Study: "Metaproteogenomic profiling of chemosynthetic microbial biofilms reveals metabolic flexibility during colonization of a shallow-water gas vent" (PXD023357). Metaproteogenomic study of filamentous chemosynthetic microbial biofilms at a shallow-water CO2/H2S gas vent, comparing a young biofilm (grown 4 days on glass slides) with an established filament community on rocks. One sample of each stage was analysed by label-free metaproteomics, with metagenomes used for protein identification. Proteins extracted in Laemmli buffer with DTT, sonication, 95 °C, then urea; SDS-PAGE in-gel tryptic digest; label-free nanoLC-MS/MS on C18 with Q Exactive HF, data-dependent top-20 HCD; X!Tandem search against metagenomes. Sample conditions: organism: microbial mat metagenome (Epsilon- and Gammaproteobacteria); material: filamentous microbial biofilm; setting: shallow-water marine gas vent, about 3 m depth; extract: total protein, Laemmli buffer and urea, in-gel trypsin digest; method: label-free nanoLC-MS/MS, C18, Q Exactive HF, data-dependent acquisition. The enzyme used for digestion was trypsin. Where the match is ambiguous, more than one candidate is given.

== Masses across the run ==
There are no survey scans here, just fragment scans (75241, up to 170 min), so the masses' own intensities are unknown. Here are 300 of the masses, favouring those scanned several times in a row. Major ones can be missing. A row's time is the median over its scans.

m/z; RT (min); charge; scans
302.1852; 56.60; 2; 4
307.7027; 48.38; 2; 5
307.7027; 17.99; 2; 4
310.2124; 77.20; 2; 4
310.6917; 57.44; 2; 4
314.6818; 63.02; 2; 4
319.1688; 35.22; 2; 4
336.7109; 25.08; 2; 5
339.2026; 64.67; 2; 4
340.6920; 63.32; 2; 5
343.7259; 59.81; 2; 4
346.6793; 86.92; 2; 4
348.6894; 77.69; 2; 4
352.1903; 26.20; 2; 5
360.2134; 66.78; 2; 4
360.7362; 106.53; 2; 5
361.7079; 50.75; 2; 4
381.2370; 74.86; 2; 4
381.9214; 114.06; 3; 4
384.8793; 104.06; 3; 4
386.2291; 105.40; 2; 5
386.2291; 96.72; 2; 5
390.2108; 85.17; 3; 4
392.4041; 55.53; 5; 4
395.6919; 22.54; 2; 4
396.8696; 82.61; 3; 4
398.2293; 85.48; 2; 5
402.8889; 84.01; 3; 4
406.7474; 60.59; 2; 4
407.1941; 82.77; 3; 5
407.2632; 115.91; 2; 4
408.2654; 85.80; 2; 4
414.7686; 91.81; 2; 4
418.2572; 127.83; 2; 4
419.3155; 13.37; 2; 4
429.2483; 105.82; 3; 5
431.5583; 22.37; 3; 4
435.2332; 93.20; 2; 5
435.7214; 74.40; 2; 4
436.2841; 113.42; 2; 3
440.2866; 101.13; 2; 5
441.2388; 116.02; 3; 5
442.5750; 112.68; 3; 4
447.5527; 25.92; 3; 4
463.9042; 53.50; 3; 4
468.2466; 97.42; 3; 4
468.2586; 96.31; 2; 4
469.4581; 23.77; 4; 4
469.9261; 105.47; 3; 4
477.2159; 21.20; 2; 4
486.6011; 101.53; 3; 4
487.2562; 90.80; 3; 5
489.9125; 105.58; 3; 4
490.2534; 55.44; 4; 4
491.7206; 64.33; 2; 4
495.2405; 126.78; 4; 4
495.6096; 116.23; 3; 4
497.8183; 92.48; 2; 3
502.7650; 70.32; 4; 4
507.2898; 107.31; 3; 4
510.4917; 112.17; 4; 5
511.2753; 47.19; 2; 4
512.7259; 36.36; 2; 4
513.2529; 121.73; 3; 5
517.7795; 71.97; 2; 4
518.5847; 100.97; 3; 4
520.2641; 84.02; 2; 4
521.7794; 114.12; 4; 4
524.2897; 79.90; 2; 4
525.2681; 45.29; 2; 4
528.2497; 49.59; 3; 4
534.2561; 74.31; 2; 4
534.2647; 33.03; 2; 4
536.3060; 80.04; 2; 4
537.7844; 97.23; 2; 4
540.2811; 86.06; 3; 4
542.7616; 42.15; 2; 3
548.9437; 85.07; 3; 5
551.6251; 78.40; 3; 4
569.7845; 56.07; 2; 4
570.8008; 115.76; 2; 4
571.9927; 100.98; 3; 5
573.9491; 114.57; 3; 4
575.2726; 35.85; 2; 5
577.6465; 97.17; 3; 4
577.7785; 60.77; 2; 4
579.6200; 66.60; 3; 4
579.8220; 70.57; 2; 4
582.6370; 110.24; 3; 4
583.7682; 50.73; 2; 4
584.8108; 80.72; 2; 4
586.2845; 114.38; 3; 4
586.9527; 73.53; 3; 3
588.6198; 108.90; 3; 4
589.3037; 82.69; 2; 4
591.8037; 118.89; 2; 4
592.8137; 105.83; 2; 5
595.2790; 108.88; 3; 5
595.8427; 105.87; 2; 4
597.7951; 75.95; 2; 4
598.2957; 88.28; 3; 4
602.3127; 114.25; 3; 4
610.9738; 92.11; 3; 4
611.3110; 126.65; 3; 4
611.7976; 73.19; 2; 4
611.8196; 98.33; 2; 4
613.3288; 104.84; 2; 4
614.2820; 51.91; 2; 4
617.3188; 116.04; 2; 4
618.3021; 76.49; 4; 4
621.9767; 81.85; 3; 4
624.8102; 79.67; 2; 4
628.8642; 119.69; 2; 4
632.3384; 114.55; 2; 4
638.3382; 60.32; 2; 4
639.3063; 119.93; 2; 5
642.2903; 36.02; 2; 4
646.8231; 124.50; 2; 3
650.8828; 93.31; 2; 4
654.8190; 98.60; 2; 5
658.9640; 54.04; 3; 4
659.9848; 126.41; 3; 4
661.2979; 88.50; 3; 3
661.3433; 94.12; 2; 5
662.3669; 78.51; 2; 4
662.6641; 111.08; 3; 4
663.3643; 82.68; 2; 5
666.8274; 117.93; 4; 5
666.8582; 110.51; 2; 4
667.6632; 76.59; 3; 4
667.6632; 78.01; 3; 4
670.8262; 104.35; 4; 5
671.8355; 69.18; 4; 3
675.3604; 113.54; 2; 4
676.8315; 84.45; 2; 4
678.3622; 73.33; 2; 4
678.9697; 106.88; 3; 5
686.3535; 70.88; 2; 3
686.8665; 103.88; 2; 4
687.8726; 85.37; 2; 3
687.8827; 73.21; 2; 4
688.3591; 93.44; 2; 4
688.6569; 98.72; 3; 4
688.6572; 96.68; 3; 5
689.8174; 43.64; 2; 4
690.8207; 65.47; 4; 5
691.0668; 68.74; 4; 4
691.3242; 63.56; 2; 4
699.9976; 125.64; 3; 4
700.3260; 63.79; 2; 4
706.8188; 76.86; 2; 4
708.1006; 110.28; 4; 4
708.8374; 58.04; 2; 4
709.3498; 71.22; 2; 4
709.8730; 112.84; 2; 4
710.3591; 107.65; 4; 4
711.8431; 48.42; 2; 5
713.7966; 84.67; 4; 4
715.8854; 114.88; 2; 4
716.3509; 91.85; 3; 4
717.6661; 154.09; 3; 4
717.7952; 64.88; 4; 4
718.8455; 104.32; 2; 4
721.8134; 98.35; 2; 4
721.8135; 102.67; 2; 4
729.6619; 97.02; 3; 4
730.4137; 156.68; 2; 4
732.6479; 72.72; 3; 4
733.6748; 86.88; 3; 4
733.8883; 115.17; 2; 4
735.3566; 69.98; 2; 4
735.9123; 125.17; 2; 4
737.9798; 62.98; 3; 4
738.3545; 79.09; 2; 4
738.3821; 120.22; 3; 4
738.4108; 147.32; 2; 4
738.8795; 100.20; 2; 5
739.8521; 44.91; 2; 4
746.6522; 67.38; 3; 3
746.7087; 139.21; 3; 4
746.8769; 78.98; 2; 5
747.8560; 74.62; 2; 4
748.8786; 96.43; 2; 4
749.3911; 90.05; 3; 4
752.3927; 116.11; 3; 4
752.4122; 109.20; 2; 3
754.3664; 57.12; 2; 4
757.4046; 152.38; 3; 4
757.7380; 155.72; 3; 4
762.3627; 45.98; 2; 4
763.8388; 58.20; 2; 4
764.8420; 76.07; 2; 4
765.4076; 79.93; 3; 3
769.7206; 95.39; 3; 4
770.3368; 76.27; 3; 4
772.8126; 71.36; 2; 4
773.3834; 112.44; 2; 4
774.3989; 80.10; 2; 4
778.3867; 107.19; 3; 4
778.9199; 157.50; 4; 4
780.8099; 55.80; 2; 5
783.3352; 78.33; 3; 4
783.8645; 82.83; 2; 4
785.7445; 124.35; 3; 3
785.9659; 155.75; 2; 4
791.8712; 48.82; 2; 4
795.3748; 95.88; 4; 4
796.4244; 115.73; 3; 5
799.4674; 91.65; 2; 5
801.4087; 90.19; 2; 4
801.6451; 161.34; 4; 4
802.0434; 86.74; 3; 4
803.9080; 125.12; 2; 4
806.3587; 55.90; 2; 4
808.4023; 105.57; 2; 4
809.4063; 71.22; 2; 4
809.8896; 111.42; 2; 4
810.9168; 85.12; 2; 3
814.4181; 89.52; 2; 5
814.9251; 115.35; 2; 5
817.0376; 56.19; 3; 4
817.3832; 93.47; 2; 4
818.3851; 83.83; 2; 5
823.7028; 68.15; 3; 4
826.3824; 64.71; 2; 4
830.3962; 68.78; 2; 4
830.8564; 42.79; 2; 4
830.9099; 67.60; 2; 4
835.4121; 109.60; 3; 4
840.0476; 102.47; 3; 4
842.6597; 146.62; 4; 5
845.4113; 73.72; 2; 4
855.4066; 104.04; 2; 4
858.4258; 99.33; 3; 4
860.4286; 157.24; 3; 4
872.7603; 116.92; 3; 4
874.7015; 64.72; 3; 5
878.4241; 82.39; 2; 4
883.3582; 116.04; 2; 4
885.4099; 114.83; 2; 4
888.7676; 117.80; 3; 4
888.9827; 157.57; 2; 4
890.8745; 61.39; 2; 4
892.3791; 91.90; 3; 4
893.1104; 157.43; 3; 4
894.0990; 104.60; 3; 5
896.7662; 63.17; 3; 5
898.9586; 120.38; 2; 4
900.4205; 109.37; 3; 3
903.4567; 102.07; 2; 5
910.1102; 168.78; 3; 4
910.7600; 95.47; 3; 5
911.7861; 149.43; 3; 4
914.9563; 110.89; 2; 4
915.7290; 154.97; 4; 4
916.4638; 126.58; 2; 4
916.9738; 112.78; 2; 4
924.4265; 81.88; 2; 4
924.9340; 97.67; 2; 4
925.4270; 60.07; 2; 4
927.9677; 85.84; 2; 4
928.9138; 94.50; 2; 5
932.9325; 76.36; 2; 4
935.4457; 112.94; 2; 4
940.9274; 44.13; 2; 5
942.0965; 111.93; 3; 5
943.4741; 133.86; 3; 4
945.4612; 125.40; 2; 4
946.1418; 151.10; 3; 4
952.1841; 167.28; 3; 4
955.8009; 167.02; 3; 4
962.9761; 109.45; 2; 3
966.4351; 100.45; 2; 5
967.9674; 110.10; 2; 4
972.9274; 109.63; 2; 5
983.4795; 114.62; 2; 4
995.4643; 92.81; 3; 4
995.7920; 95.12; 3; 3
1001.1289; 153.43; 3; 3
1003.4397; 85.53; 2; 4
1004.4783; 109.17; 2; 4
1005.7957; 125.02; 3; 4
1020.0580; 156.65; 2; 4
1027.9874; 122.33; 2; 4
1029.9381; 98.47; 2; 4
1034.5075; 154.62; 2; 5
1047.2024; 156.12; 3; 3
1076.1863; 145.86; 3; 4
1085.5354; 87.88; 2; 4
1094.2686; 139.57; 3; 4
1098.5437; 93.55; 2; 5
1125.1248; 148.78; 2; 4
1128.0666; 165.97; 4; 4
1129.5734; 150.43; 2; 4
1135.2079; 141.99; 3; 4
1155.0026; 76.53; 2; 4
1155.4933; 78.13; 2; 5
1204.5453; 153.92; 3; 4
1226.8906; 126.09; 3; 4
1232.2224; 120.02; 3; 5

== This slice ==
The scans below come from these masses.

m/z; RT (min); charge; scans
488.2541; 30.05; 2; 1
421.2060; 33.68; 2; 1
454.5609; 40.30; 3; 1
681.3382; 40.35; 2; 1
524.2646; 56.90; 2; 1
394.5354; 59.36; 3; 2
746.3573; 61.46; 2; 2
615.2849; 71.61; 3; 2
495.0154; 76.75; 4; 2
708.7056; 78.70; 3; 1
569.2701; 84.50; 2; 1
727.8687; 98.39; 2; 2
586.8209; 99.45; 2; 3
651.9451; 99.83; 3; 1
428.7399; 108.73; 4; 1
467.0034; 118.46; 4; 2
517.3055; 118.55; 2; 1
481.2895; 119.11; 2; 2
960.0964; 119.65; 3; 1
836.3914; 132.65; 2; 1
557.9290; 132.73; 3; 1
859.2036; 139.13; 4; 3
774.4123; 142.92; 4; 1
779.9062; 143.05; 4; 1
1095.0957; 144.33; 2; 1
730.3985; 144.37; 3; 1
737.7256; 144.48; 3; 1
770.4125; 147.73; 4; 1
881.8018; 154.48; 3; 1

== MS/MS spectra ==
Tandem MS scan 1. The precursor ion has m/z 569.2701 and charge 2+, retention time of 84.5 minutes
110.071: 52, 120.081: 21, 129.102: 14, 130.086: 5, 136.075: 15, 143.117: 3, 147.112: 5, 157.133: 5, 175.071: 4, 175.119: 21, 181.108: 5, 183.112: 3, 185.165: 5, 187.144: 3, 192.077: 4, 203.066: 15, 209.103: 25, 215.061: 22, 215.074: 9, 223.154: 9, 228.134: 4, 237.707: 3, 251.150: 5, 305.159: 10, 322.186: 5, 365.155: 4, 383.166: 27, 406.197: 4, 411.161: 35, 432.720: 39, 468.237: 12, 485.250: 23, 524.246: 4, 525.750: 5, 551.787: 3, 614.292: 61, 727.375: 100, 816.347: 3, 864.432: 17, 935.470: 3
Fragment ions:
mz,ion
175.119,y1
322.186,y2
485.250,y3
614.292,y4
727.375,y5
864.432,y6
432.720,y6²⁺
935.470,y7
468.237,y7²⁺
525.750,y8²⁺
203.066,b2
411.161,b4
524.246,b5
816.347,b7
305.159,y2-NH3
175.071,a2
383.166,a4
181.108,AH-CO internal
209.103,AH internal
223.154,HI-CO internal
251.150,HI internal
406.197,IEY internal
110.071,imm(H)
120.081,imm(F)
136.075,imm(Y)
Possible peptides:
1) SDAHIEYFR (99%)

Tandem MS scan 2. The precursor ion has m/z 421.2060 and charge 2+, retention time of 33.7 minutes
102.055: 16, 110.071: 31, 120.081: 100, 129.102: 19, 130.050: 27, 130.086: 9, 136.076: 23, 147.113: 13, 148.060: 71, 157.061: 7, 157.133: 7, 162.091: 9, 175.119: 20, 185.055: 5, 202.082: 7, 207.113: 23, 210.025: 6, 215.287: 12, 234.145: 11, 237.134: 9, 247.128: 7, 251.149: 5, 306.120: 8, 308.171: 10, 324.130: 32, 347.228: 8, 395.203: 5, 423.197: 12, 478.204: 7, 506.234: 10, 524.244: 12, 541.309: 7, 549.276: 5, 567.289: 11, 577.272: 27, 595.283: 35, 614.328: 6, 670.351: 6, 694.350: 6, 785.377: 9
Fragment ions:
mz,ion
148.060,y1
247.128,y2
324.130,b3
423.197,b4
524.244,b5
595.283,b6
694.350,b7
130.050,y1-H2O
306.120,b3-H2O
506.234,b5-H2O
577.272,b6-H2O
395.203,a4
567.289,a6
237.134,HV internal
102.055,imm(E)
110.071,imm(H)
Possible peptides:
1) GEHVTAVE (85%)

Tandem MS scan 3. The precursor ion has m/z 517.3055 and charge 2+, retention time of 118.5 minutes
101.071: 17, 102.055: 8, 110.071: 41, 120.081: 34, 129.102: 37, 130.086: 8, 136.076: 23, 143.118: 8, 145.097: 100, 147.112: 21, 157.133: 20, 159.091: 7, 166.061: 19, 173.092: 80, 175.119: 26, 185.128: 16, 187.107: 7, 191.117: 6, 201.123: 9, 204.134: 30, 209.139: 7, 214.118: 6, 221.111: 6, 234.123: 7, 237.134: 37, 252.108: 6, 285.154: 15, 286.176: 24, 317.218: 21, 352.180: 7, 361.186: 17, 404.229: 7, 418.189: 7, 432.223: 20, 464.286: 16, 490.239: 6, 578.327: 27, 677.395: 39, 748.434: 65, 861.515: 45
Fragment ions:
mz,ion
147.112,y1
204.134,y2
317.218,y3
464.286,y4
578.327,y5
677.395,y6
748.434,y7
861.515,y8
173.092,b2
286.176,b3
129.102,y1-H2O
130.086,y1-NH3
187.107,y2-NH3
145.097,a2
157.133,AL-CO internal
185.128,AL internal
214.118,VN internal
285.154,AVN internal
361.186,VNF internal
432.223,AVNF internal
120.081,imm(F)
Possible peptides:
1) TALAVNFLGK (99%)

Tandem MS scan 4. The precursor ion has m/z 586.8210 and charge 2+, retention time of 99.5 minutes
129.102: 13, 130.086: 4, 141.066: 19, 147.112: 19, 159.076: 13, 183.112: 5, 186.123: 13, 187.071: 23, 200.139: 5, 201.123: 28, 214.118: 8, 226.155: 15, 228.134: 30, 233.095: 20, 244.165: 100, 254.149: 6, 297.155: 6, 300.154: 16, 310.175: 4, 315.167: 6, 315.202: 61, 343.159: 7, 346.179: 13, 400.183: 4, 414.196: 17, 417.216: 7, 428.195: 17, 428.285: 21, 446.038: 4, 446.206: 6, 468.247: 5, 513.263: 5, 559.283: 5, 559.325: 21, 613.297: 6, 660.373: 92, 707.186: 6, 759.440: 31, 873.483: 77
Fragment ions:
mz,ion
147.112,y1
244.165,y2
315.202,y3
428.285,y4
559.325,y5
660.373,y6
759.440,y7
873.483,y8
187.071,b2
300.154,b3
414.196,b4
513.263,b5
129.102,y1-H2O
130.086,y1-NH3
226.155,y2-H2O
159.076,a2
183.112,VT-H2O internal
186.123,NV-CO internal
200.139,IN-CO internal
201.123,VT internal
214.118,NV internal
228.134,IN internal
233.095,TM internal
297.155,NVT-H2O internal
315.167,NVT internal
343.159,DIN internal
346.179,TMI internal
417.216,TMIA internal
446.206,NVTM internal
Possible peptides:
1) ADINVTMIAPK (99%)

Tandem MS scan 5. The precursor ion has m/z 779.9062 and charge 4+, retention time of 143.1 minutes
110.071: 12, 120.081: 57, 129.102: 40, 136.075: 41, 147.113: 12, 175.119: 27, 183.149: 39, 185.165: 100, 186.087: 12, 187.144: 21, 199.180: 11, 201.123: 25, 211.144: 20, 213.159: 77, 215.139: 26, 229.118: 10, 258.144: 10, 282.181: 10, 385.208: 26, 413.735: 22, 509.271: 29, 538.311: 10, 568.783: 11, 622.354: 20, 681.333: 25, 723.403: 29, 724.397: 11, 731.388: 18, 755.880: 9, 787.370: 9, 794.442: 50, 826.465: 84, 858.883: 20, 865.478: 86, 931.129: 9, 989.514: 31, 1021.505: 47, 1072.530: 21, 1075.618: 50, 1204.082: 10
Fragment ions:
mz,ion
147.113,y1
509.271,y5
622.354,y6
723.403,y7
794.442,y8
865.478,y9
1075.618,y11
538.311,y11²⁺
1204.082,y24²⁺
931.129,y28³⁺
213.159,b2
1021.505,b20²⁺
129.102,y1-H2O
185.165,a2
183.149,PL-CO internal
186.087,GQ internal
187.144,TI-CO internal
201.123,LD-CO internal
211.144,PL internal
215.139,TI internal
229.118,LD internal
282.181,PLA internal
385.208,LDGV internal
110.071,imm(H)
120.081,imm(F)
Possible peptides:
1) VLLDGVIDGQLDGAHM[Oxidation]LAGQPLAATIGFGTK + a sodium ion in place of a proton (+21.982 Da) (site open) (35%)

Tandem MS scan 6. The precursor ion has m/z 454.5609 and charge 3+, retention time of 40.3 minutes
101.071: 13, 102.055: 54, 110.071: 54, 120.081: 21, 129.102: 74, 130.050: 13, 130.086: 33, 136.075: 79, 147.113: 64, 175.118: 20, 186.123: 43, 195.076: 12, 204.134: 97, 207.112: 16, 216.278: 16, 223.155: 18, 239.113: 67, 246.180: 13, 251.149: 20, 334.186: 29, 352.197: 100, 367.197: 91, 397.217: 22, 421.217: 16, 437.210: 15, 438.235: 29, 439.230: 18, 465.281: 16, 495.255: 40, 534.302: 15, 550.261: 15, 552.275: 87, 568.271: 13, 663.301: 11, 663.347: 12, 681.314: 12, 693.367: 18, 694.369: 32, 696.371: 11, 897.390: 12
Fragment ions:
mz,ion
147.113,y1
204.134,y2
367.197,y3
438.235,y4
495.255,y5
552.275,y6
681.314,y7
897.390,y9
352.197,b3
465.281,b4
129.102,y1-H2O
130.086,y1-NH3
186.123,y2-H2O
334.186,b3-H2O
534.302,b5-H2O
663.347,b6-H2O
223.155,HI-CO internal
239.113,TH internal
251.149,HI internal
439.230,THIS internal
102.055,imm(E)
110.071,imm(H)
136.075,imm(Y)
Possible peptides:
1) ITHISEEGGAYGK (99%)

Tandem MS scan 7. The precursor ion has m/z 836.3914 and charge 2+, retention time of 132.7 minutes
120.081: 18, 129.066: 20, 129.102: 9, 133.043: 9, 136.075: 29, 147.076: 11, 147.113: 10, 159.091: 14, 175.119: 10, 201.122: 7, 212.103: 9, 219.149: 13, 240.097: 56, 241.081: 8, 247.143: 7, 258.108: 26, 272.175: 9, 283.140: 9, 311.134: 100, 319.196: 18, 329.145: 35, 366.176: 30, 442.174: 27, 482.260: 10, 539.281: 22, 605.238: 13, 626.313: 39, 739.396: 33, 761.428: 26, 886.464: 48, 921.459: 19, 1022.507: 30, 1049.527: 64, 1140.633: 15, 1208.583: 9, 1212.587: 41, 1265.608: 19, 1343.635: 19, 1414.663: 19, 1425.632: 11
Fragment ions:
mz,ion
147.113,y1
319.196,y3
482.260,y4
539.281,y5
626.313,y6
739.396,y7
886.464,y8
1049.527,y9
1212.587,y10
1343.635,y11
1414.663,y12
258.108,b2
329.145,b3
129.102,y1-H2O
201.122,y2-NH3
240.097,b2-H2O
241.081,b2-NH3
311.134,b3-H2O
442.174,b4-H2O
605.238,b5-H2O
120.081,imm(F)
136.075,imm(Y)
Possible peptides:
1) EQAMYYFLSGYTAK (99%)

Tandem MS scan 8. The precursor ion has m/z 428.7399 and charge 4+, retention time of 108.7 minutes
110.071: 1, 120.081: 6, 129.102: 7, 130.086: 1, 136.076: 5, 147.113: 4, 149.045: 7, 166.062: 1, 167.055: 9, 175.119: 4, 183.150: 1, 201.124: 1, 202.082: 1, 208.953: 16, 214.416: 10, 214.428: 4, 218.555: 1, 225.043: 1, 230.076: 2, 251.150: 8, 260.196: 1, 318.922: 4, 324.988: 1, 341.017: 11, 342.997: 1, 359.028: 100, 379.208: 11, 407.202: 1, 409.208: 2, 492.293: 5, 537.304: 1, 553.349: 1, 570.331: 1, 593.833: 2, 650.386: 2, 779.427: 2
Fragment ions:
mz,ion
147.113,y1
409.208,y3
537.304,y4
650.386,y5
779.427,y6
251.150,b2
379.208,b3
492.293,b4
129.102,y1-H2O
130.086,y1-NH3
110.071,imm(H)
120.081,imm(F)
Possible peptides:
1) LHQLLNDVEIKFDK (99%)

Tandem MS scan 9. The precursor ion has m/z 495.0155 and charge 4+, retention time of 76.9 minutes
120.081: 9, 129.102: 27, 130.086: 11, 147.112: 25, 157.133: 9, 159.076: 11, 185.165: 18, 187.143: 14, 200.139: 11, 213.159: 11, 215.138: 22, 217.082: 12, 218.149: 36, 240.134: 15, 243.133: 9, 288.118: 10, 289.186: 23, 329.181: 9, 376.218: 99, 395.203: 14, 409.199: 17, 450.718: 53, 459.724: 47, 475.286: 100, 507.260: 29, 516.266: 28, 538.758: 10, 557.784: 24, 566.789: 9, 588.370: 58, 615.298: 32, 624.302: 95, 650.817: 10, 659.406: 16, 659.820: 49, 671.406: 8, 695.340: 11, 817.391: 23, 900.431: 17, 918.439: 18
Fragment ions:
mz,ion
147.112,y1
218.149,y2
289.186,y3
376.218,y4
475.286,y5
588.370,y6
659.406,y7
243.133,b2
817.391,b7
409.199,b7²⁺
918.439,b8
459.724,b8²⁺
516.266,b9²⁺
566.789,b10²⁺
624.302,b11²⁺
659.820,b12²⁺
695.340,b13²⁺
129.102,y1-H2O
130.086,y1-NH3
200.139,y2-H2O
900.431,b8-H2O
450.718,b8-H2O²⁺
507.260,b9-H2O²⁺
557.784,b10-H2O²⁺
615.298,b11-H2O²⁺
650.817,b12-H2O²⁺
215.138,a2
159.076,SA internal
185.165,LV-CO internal
213.159,LV internal
217.082,ES internal
288.118,TDA internal
329.181,VSAA internal
Possible peptides:
1) LESHHNVTITDAALVSAAK (99%)

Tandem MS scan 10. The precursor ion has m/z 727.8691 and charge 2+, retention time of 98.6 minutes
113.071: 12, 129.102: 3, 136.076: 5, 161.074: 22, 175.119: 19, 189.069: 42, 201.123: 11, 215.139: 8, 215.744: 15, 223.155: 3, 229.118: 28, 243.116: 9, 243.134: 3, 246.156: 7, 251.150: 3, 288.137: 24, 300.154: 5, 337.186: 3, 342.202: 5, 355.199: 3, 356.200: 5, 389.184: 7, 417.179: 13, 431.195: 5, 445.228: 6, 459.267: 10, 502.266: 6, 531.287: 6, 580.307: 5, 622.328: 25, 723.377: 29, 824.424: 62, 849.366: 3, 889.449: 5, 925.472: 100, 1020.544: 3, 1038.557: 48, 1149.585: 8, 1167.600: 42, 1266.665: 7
Fragment ions:
mz,ion
175.119,y1
246.156,y2
459.267,y4
622.328,y5
723.377,y6
824.424,y7
925.472,y8
1038.557,y9
1167.600,y10
1266.665,y11
189.069,b2
288.137,b3
417.179,b4
1020.544,y9-H2O
1149.585,y10-H2O
161.074,a2
389.184,a4
201.123,VE-CO internal
215.139,LT internal
229.118,VE internal
243.134,EL internal
342.202,VEL internal
445.228,ELTT internal
136.076,imm(Y)
Possible peptides:
1) GMVELTTTYNVAR (99%)

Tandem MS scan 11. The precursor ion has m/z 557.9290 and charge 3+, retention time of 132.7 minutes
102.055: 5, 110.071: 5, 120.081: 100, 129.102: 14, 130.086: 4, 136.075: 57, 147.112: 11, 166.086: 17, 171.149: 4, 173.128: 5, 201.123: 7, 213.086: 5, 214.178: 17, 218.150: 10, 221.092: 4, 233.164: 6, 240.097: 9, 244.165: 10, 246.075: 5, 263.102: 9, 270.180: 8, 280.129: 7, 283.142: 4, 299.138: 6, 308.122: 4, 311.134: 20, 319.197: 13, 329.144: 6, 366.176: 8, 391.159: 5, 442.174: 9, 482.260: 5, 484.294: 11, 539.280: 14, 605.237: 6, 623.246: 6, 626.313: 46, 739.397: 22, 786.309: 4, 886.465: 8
The same neutral mass as scan 7, in a different charge state and at about the same time. The peaks in common include scan 7's b3, y1, y3, y4, y5, y6, y7 and y8.
Fragment ions:
mz,ion
147.112,y1
218.150,y2
319.197,y3
482.260,y4
539.280,y5
626.313,y6
739.397,y7
886.465,y8
329.144,b3
623.246,b5
786.309,b6
129.102,y1-H2O
130.086,y1-NH3
201.123,y2-NH3
240.097,b2-H2O
311.134,b3-H2O
442.174,b4-H2O
605.237,b5-H2O
102.055,a1
221.092,GY internal
308.122,SGY internal
120.081,imm(F)
136.075,imm(Y)
Possible peptides:
1) EQAMYYFLSGYTAK (99%)

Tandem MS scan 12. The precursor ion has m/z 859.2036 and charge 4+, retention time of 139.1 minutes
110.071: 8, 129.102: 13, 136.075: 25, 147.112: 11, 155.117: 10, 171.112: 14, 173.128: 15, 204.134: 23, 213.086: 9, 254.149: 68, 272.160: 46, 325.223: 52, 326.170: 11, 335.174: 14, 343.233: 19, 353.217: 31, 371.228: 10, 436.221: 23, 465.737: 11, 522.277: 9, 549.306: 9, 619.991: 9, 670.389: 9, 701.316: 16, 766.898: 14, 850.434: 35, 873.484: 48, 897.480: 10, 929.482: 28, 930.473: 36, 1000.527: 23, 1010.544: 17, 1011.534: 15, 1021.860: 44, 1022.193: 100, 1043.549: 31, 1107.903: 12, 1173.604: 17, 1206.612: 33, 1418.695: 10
Fragment ions: none
Possible peptides: none found

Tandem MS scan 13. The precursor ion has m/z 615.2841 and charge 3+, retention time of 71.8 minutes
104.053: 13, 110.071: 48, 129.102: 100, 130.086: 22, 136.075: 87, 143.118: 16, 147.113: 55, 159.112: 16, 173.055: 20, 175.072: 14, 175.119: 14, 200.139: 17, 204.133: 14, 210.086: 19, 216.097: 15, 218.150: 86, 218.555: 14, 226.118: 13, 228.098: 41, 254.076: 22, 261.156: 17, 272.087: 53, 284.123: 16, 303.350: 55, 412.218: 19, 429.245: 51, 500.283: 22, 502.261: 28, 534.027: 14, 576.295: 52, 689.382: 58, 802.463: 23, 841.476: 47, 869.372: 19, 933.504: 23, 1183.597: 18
Fragment ions:
mz,ion
147.113,y1
218.150,y2
576.295,y5
689.382,y6
802.463,y7
933.504,y8
1183.597,y10
173.055,b2
129.102,y1-H2O
130.086,y1-NH3
200.139,y2-H2O
216.097,GTG internal
104.053,imm(M)
136.075,imm(Y)
Possible peptides:
1) DGTGDNTSYMIIDKDAK (99%)

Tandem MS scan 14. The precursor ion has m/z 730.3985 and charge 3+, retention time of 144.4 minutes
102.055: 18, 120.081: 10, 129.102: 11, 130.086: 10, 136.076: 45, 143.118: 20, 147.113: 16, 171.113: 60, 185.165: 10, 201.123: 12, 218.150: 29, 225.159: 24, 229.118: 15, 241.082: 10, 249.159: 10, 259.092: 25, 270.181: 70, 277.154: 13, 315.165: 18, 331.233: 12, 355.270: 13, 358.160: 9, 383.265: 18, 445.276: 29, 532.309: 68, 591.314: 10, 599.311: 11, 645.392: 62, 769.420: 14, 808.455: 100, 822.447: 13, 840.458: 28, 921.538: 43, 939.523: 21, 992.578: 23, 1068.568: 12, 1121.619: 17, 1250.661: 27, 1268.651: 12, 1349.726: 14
Fragment ions:
mz,ion
147.113,y1
218.150,y2
331.233,y3
445.276,y4
532.309,y5
645.392,y6
808.455,y7
921.538,y8
992.578,y9
1121.619,y10
1250.661,y11
1349.726,y12
171.113,b2
270.181,b3
383.265,b4
769.420,b9
840.458,b10
939.523,b11
1068.568,b12
1268.651,b14
129.102,y1-H2O
130.086,y1-NH3
201.123,y2-NH3
822.447,b10-H2O
143.118,a2
355.270,a4
229.118,VE internal
241.082,EE-H2O internal
249.159,LY-CO internal
259.092,EE internal
277.154,LY internal
315.165,LSN internal
358.160,VEE internal
102.055,imm(E)
136.076,imm(Y)
Possible peptides:
1) VAVIGGGNTAVEEALYLSNIAK (99%)

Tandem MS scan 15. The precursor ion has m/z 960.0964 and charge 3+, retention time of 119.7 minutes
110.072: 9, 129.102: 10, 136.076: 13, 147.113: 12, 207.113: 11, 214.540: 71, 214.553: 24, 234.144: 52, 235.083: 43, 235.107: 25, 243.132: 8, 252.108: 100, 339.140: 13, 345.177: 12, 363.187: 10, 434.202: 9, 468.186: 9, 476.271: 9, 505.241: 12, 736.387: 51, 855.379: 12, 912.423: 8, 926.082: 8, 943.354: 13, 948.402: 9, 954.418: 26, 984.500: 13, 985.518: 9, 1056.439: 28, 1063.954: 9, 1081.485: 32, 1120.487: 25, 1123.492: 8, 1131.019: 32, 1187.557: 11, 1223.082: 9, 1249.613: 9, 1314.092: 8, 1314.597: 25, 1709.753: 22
Fragment ions:
mz,ion
147.113,y1
234.144,y2
363.187,y3
476.271,y4
736.387,y6
984.500,y8
1249.613,y11
1709.753,y15
855.379,y15²⁺
1314.092,y23²⁺
252.108,b2
339.140,b3
468.186,b4
943.354,b8
1056.439,b9
129.102,y1-H2O
345.177,y3-H2O
235.083,b2-NH3
954.418,precursor-NH3³⁺
243.132,LE internal
110.072,imm(H)
136.076,imm(Y)
1314.597,y23²⁺ M+1
Possible peptides:
1) NHSEC[Carbamidomethyl]DSLLIGDQC[Carbamidomethyl]GAHTFPYLESK (99%)

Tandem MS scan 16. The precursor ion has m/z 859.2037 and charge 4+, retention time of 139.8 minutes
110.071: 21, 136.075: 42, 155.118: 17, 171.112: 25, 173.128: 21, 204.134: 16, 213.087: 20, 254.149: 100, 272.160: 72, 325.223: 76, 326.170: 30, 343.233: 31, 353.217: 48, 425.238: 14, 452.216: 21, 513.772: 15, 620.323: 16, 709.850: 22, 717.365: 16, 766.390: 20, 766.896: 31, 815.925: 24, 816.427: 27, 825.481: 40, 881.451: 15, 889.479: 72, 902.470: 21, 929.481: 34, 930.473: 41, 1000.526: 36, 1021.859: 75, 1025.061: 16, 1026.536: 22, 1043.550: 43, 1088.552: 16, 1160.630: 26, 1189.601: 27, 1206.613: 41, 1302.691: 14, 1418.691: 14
Fragment ions: none
Possible peptides: not identified

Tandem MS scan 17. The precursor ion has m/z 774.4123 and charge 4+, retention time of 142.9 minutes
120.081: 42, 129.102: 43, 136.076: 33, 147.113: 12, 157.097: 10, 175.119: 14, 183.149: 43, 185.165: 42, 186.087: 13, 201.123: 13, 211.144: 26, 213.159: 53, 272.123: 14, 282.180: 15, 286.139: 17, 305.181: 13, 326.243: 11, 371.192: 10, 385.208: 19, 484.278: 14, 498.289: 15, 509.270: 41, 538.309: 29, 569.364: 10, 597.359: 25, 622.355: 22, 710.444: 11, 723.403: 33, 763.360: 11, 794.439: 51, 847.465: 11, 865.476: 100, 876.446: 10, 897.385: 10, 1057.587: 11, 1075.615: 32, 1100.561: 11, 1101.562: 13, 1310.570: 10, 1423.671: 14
Fragment ions:
mz,ion
147.113,y1
305.181,y3
509.270,y5
622.355,y6
723.403,y7
794.439,y8
865.476,y9
1075.615,y11
538.309,y11²⁺
213.159,b2
326.243,b3
498.289,b5
597.359,b6
710.444,b7
129.102,y1-H2O
847.465,y9-H2O
185.165,a2
569.364,a6
157.097,GV internal
183.149,PL-CO internal
186.087,GQ internal
211.144,PL internal
272.123,DGV internal
282.180,PLA internal
286.139,LDG internal
385.208,LDGV internal
120.081,imm(F)
Possible peptides:
1) VLLDGVIDGQLDGAHM[Oxidation]LAGQPLAATIGFGTK (90%)

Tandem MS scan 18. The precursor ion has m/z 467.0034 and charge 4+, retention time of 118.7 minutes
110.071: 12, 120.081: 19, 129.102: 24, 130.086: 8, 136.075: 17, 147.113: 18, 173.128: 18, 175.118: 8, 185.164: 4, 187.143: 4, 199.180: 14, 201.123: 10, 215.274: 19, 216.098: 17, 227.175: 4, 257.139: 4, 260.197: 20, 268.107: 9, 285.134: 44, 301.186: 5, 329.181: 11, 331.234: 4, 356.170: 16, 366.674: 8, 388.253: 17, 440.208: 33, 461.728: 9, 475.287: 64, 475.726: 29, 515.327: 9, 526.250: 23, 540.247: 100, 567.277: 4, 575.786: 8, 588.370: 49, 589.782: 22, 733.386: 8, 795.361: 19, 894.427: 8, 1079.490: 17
Fragment ions:
mz,ion
147.113,y1
260.197,y2
331.234,y3
388.253,y4
475.287,y5
588.370,y6
285.134,b2
356.170,b3
440.208,b8²⁺
475.726,b9²⁺
1079.490,b10
540.247,b10²⁺
589.782,b11²⁺
129.102,y1-H2O
130.086,y1-NH3
257.139,a2
173.128,LS-CO internal
201.123,LS internal
216.098,SGA internal
329.181,LSGA internal
110.071,imm(H)
120.081,imm(F)
Possible peptides:
1) FHALTGHDAEVVLSGALK (99%)

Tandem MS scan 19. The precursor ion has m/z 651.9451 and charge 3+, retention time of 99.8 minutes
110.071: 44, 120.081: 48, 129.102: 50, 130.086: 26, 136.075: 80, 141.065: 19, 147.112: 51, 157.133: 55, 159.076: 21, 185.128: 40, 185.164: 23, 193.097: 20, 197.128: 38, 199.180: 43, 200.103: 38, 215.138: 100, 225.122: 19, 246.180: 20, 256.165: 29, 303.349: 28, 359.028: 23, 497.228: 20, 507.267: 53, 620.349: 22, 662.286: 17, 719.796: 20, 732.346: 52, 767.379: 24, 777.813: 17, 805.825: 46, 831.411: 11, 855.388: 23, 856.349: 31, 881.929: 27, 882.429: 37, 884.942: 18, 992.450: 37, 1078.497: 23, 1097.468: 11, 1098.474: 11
Fragment ions:
mz,ion
147.112,y1
246.180,y2
197.128,y3²⁺
855.388,y7
992.450,y8
662.286,y11²⁺
719.796,y12²⁺
805.825,y14²⁺
856.349,y15²⁺
129.102,y1-H2O
130.086,y1-NH3
225.122,b2-H2O
215.138,a2
110.071,imm(H)
120.081,imm(F)
Possible peptides:
1) ELTGDDEAMHMDTDFVK (99%)

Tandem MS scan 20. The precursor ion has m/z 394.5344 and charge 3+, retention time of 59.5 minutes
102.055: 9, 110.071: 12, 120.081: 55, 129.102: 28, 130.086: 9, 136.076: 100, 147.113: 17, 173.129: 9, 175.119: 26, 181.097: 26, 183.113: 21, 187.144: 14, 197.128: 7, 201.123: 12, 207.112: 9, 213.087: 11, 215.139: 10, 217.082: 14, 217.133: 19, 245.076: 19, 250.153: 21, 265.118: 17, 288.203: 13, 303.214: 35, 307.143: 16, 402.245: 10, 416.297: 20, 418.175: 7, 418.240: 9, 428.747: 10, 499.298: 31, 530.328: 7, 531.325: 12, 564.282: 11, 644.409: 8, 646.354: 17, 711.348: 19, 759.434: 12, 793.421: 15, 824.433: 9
Fragment ions:
mz,ion
147.113,y1
307.143,y2
564.282,y4
711.348,y5
824.433,y6
129.102,y1-H2O
130.086,y1-NH3
418.175,y3-H2O
201.123,a2
102.055,imm(E)
120.081,imm(F)
Possible peptides:
1) LDEIFKEC[Carbamidomethyl]K (99%)

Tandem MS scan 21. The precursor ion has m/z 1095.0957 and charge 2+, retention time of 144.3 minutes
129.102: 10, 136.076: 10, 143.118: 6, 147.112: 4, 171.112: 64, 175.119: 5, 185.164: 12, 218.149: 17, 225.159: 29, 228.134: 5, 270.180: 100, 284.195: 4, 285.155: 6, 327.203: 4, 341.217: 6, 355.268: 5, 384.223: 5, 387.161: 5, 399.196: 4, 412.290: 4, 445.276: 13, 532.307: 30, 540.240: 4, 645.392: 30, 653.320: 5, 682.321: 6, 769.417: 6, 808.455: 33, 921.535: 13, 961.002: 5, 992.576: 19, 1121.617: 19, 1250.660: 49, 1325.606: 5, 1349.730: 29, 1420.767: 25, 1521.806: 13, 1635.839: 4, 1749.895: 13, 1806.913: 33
The same neutral mass as scan 14, in a different charge state and at about the same time. Recurring here: scan 14's y5, y6, y7, y8, y9, y10, y11 and y12.
Fragment ions:
mz,ion
147.112,y1
218.149,y2
445.276,y4
532.307,y5
645.392,y6
808.455,y7
921.535,y8
992.576,y9
1121.617,y10
1250.660,y11
1349.730,y12
1420.767,y13
1521.806,y14
1749.895,y17
1806.913,y18
171.112,b2
270.180,b3
769.417,b9
129.102,y1-H2O
143.118,a2
228.134,NI internal
284.195,AVI internal
285.155,IGGG internal
327.203,VIGG internal
341.217,AVIG internal
136.076,imm(Y)
Possible peptides:
1) VAVIGGGNTAVEEALYLSNIAK (99%)

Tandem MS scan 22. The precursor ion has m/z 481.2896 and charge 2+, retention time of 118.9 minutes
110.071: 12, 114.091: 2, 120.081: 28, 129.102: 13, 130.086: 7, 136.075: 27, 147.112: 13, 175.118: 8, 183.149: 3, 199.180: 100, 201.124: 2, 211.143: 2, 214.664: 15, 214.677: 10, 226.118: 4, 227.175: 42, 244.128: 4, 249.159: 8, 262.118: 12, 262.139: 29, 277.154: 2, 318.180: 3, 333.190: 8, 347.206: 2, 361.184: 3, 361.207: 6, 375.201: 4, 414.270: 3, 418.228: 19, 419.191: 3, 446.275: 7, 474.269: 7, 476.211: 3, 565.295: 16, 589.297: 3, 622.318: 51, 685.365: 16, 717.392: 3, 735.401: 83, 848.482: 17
Fragment ions:
mz,ion
147.112,y1
262.139,y2
361.207,y3
418.228,y4
565.295,y5
622.318,y6
735.401,y7
848.482,y8
227.175,b2
129.102,y1-H2O
130.086,y1-NH3
244.128,y2-H2O
717.392,y7-H2O
199.180,a2
262.118,GFG internal
318.180,LGF internal
361.184,GFGV internal
375.201,LGFG internal
419.191,FGVD internal
120.081,imm(F)
Possible peptides:
1) ILLGFGVDK (99%)

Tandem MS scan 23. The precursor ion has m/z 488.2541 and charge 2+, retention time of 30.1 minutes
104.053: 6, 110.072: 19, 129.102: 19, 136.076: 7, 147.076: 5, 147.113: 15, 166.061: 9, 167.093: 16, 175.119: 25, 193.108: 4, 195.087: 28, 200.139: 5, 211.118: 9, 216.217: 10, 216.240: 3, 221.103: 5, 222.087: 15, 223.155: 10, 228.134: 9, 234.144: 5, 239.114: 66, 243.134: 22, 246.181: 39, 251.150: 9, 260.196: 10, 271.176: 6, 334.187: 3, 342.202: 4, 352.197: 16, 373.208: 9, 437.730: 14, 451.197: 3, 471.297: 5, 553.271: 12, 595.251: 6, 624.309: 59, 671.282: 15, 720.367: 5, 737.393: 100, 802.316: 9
Fragment ions:
mz,ion
175.119,y1
553.271,y4
624.309,y5
737.393,y6
437.730,y7²⁺
239.114,b2
352.197,b3
720.367,y6-NH3
221.103,b2-H2O
334.187,b3-H2O
211.118,a2
223.155,HL-CO internal
251.150,HL internal
110.072,imm(H)
136.076,imm(Y)
Possible peptides:
1) THLAYQSR (99%)

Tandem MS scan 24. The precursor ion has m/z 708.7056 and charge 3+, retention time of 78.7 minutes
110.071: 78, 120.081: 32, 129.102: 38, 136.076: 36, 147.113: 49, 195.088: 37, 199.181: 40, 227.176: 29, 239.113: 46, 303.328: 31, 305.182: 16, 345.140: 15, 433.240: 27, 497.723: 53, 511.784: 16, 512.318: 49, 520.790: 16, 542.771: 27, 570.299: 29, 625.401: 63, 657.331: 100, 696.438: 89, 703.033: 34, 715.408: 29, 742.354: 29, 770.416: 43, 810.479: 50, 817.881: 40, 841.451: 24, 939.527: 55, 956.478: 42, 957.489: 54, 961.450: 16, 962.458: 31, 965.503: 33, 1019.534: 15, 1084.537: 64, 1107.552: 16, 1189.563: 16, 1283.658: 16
Fragment ions:
mz,ion
147.113,y1
305.182,y3
433.240,y5
570.299,y6
657.331,y7
770.416,y8
841.451,y9
956.478,y10
1084.537,y12
542.771,y12²⁺
512.318,b4
625.401,b5
696.438,b6
810.479,b7
939.527,b8
520.790,b9²⁺
1283.658,b12
129.102,y1-H2O
511.784,b9-H2O²⁺
703.033,precursor-NH3³⁺
195.088,HG internal
199.181,LI-CO internal
227.176,LI internal
345.140,NET internal
110.071,imm(H)
Possible peptides:
1) RLIEIANETGADAISHGATGK (80%)
2) R[Methyl]LVEIANETGADAISHGATGK (5%)
3) RLVE[Methyl]IANETGADAISHGATGK (5%)

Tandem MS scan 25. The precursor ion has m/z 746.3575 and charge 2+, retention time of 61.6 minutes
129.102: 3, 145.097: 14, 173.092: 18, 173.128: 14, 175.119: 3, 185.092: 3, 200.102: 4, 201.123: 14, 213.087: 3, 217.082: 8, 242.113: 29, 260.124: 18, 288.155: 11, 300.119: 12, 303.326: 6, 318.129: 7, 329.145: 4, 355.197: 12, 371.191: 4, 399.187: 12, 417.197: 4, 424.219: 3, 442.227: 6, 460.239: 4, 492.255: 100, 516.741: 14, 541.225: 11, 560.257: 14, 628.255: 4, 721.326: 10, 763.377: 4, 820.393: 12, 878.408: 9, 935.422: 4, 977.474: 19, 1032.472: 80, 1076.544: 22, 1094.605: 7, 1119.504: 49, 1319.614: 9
Fragment ions:
mz,ion
175.119,y1
492.255,y4
721.326,y6
820.393,y7
935.422,y8
1032.472,y9
516.741,y9²⁺
1119.504,y10
560.257,y10²⁺
1319.614,y12
173.092,b2
260.124,b3
460.239,b5
242.113,b3-H2O
355.197,b4-H2O
442.227,b5-H2O
145.097,a2
173.128,SI-CO internal
185.092,SP internal
201.123,SI internal
213.087,PD internal
288.155,SIS internal
300.119,SPD internal
329.145,DVN internal
399.187,SPDV internal
541.225,PDVND internal
Possible peptides:
1) TASISPDVNDPGYR (99%)

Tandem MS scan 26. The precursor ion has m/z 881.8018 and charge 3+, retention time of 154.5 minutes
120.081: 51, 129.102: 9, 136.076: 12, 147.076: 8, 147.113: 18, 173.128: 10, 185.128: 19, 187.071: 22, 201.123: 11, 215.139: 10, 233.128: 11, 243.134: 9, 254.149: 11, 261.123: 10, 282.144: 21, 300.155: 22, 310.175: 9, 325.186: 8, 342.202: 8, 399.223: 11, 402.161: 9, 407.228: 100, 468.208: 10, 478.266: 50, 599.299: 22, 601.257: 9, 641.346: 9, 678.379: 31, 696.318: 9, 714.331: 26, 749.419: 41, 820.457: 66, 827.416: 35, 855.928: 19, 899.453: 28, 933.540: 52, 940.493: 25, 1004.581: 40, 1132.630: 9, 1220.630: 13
Fragment ions:
mz,ion
147.113,y1
310.175,y2
407.228,y3
478.266,y4
678.379,y6
749.419,y7
820.457,y8
933.540,y9
1004.581,y10
1132.630,y11
187.071,b2
300.155,b3
599.299,b6
714.331,b7
827.416,b8
940.493,b9
129.102,y1-H2O
147.076,y2-NH3²⁺
282.144,b3-H2O
468.208,b5-H2O
696.318,b7-H2O
173.128,SI-CO internal
185.128,AL internal
201.123,SI internal
215.139,IE-CO internal
233.128,PY-CO internal
243.134,IE internal
261.123,PY internal
342.202,IDL internal
399.223,GIDL internal
402.161,ANTD internal
136.076,imm(Y)
Possible peptides:
1) EGIEGIDLIVANTDAQALAASIAPYK (99%)

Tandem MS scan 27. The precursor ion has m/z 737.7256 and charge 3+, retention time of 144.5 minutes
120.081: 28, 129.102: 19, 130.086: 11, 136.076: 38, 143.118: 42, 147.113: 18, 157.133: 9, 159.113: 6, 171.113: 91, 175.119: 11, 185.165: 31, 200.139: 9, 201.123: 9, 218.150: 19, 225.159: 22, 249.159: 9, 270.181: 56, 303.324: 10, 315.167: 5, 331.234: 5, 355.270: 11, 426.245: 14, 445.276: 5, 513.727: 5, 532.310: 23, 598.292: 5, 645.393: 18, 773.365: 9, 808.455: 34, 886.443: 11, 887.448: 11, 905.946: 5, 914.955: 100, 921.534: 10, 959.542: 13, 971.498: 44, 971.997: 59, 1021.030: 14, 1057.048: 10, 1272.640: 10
Against scan 21, this peptide measures about 21.98 Da heavier. Shared peaks include that scan's b3, y1, y2, y4, y5, y6, y7 and y8. Shifted by that mass: scan 21's y11 to 1272.640.
Fragment ions:
mz,ion
147.113,y1
218.150,y2
331.234,y3
445.276,y4
532.310,y5
645.393,y6
808.455,y7
921.534,y8
1272.640,y11
886.443,y17²⁺
914.955,y18²⁺
971.498,y19²⁺
1021.030,y20²⁺
171.113,b2
270.181,b3
129.102,y1-H2O
130.086,y1-NH3
200.139,y2-H2O
201.123,y2-NH3
905.946,y18-H2O²⁺
143.118,a2
315.167,LSN internal
136.076,imm(Y)
971.997,y19²⁺ M+1
Possible peptides:
1) VAVIGGGNTAVEEALYLSNIAK plus a sodium ion in place of a proton (+21.982 Da), site not determined (90%)

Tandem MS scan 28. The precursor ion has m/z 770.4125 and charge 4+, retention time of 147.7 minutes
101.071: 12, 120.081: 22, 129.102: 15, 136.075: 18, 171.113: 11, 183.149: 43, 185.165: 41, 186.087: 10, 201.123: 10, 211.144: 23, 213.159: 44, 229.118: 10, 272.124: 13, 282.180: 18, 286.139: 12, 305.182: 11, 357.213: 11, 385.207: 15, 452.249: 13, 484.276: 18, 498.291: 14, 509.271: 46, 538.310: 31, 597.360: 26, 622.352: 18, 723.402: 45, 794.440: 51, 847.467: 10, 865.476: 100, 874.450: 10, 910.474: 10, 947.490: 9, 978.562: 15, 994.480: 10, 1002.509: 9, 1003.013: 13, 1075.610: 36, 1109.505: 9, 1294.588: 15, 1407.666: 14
Compared with scan 17, this peptide measures about 16.00 Da lighter. Recurring here: scan 17's y3, y5, y6, y7, y8, y9, y11 and y11²⁺.
Fragment ions:
mz,ion
305.182,y3
452.249,y4
509.271,y5
622.352,y6
723.402,y7
794.440,y8
865.476,y9
978.562,y10
1075.610,y11
538.310,y11²⁺
213.159,b2
498.291,b5
597.360,b6
874.450,b17²⁺
1002.509,b20²⁺
129.102,y1-H2O
847.467,y9-H2O
185.165,a2
171.113,IG internal
183.149,PL-CO internal
186.087,GQ internal
201.123,LD-CO internal
211.144,PL internal
229.118,LD internal
272.124,DGV internal
282.180,PLA internal
286.139,LDG internal
357.213,LAAT internal
385.207,LDGV internal
101.071,imm(Q)
120.081,imm(F)
1003.013,b20²⁺ M+1
Possible peptides:
1) VLLDGVIDGQLDGAHMLAGQPLAATIGFGTK (90%)

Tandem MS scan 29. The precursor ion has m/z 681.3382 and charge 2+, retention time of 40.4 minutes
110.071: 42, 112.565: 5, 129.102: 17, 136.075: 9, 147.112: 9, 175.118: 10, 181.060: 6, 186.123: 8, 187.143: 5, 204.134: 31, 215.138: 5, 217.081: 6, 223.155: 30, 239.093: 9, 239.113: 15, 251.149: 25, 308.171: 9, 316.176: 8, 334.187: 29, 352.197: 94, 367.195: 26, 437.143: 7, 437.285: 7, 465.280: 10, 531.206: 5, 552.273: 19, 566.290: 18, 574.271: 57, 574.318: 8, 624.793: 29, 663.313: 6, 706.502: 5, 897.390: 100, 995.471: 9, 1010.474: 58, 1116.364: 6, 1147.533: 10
The same neutral mass as scan 6, in a different charge state and at about the same time. The peaks in common include that scan's b3, b4, y1, y2, y3, y6 and y9.
Fragment ions:
mz,ion
147.112,y1
204.134,y2
367.195,y3
552.273,y6
897.390,y9
1010.474,y10
1147.533,y11
574.271,y11²⁺
624.793,y12²⁺
215.138,b2
352.197,b3
465.280,b4
995.471,b10
129.102,y1-H2O
186.123,y2-H2O
334.187,b3-H2O
187.143,a2
437.285,a4
217.081,SE internal
223.155,HI-CO internal
239.113,TH internal
251.149,HI internal
110.071,imm(H)
136.075,imm(Y)
Possible peptides:
1) ITHISEEGGAYGK (99%)

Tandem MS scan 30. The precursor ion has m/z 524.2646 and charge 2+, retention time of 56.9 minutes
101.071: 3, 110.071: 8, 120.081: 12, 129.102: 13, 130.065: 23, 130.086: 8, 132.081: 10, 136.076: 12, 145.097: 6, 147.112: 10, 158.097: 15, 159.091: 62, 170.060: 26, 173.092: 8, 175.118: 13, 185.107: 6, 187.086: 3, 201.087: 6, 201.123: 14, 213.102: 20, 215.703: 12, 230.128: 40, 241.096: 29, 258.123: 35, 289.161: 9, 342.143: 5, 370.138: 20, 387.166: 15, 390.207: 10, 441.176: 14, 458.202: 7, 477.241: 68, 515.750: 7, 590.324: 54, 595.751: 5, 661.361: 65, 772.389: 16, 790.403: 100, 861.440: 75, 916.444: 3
Fragment ions:
mz,ion
147.112,y1
661.361,y6
790.403,y7
861.440,y8
258.123,b2
387.166,b3
129.102,y1-H2O
130.086,y1-NH3
230.128,a2
515.750,precursor-NH3²⁺
173.092,AE-CO internal
201.087,AE internal
159.091,imm(W)
Possible peptides:
1) WAEGARTEK (90%)

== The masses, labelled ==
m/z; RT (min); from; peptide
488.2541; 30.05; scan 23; THLAYQSR
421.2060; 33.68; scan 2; GEHVTAVE
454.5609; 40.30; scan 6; ITHISEEGGAYGK
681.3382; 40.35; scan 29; ITHISEEGGAYGK
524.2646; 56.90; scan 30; WAEGARTEK
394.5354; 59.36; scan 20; LDEIFKEC[Carbamidomethyl]K
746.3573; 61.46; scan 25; TASISPDVNDPGYR
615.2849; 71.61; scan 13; DGTGDNTSYMIIDKDAK
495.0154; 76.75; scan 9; LESHHNVTITDAALVSAAK
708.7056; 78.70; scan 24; RLIEIANETGADAISHGATGK (uncertain)
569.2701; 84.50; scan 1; SDAHIEYFR
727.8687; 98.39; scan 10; GMVELTTTYNVAR
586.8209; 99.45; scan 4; ADINVTMIAPK
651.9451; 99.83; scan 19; ELTGDDEAMHMDTDFVK
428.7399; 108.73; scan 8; LHQLLNDVEIKFDK
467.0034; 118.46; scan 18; FHALTGHDAEVVLSGALK
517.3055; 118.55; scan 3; TALAVNFLGK
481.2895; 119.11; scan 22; ILLGFGVDK
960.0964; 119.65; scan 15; NHSEC[Carbamidomethyl]DSLLIGDQC[Carbamidomethyl]GAHTFPYLESK
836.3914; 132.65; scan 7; EQAMYYFLSGYTAK
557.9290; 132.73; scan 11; EQAMYYFLSGYTAK
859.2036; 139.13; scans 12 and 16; unlabelled
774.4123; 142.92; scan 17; VLLDGVIDGQLDGAHM[Oxidation]LAGQPLAATIGFGTK
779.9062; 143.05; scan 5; VLLDGVIDGQLDGAHM[Oxidation]LAGQPLAATIGFGTK plus a sodium ion in place of a proton (+21.982 Da), site not determined (only a guess)
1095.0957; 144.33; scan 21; VAVIGGGNTAVEEALYLSNIAK
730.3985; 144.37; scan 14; VAVIGGGNTAVEEALYLSNIAK
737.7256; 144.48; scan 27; VAVIGGGNTAVEEALYLSNIAK, carrying a sodium ion in place of a proton (+21.982 Da) at an undetermined site
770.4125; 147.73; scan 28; VLLDGVIDGQLDGAHMLAGQPLAATIGFGTK
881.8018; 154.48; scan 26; EGIEGIDLIVANTDAQALAASIAPYK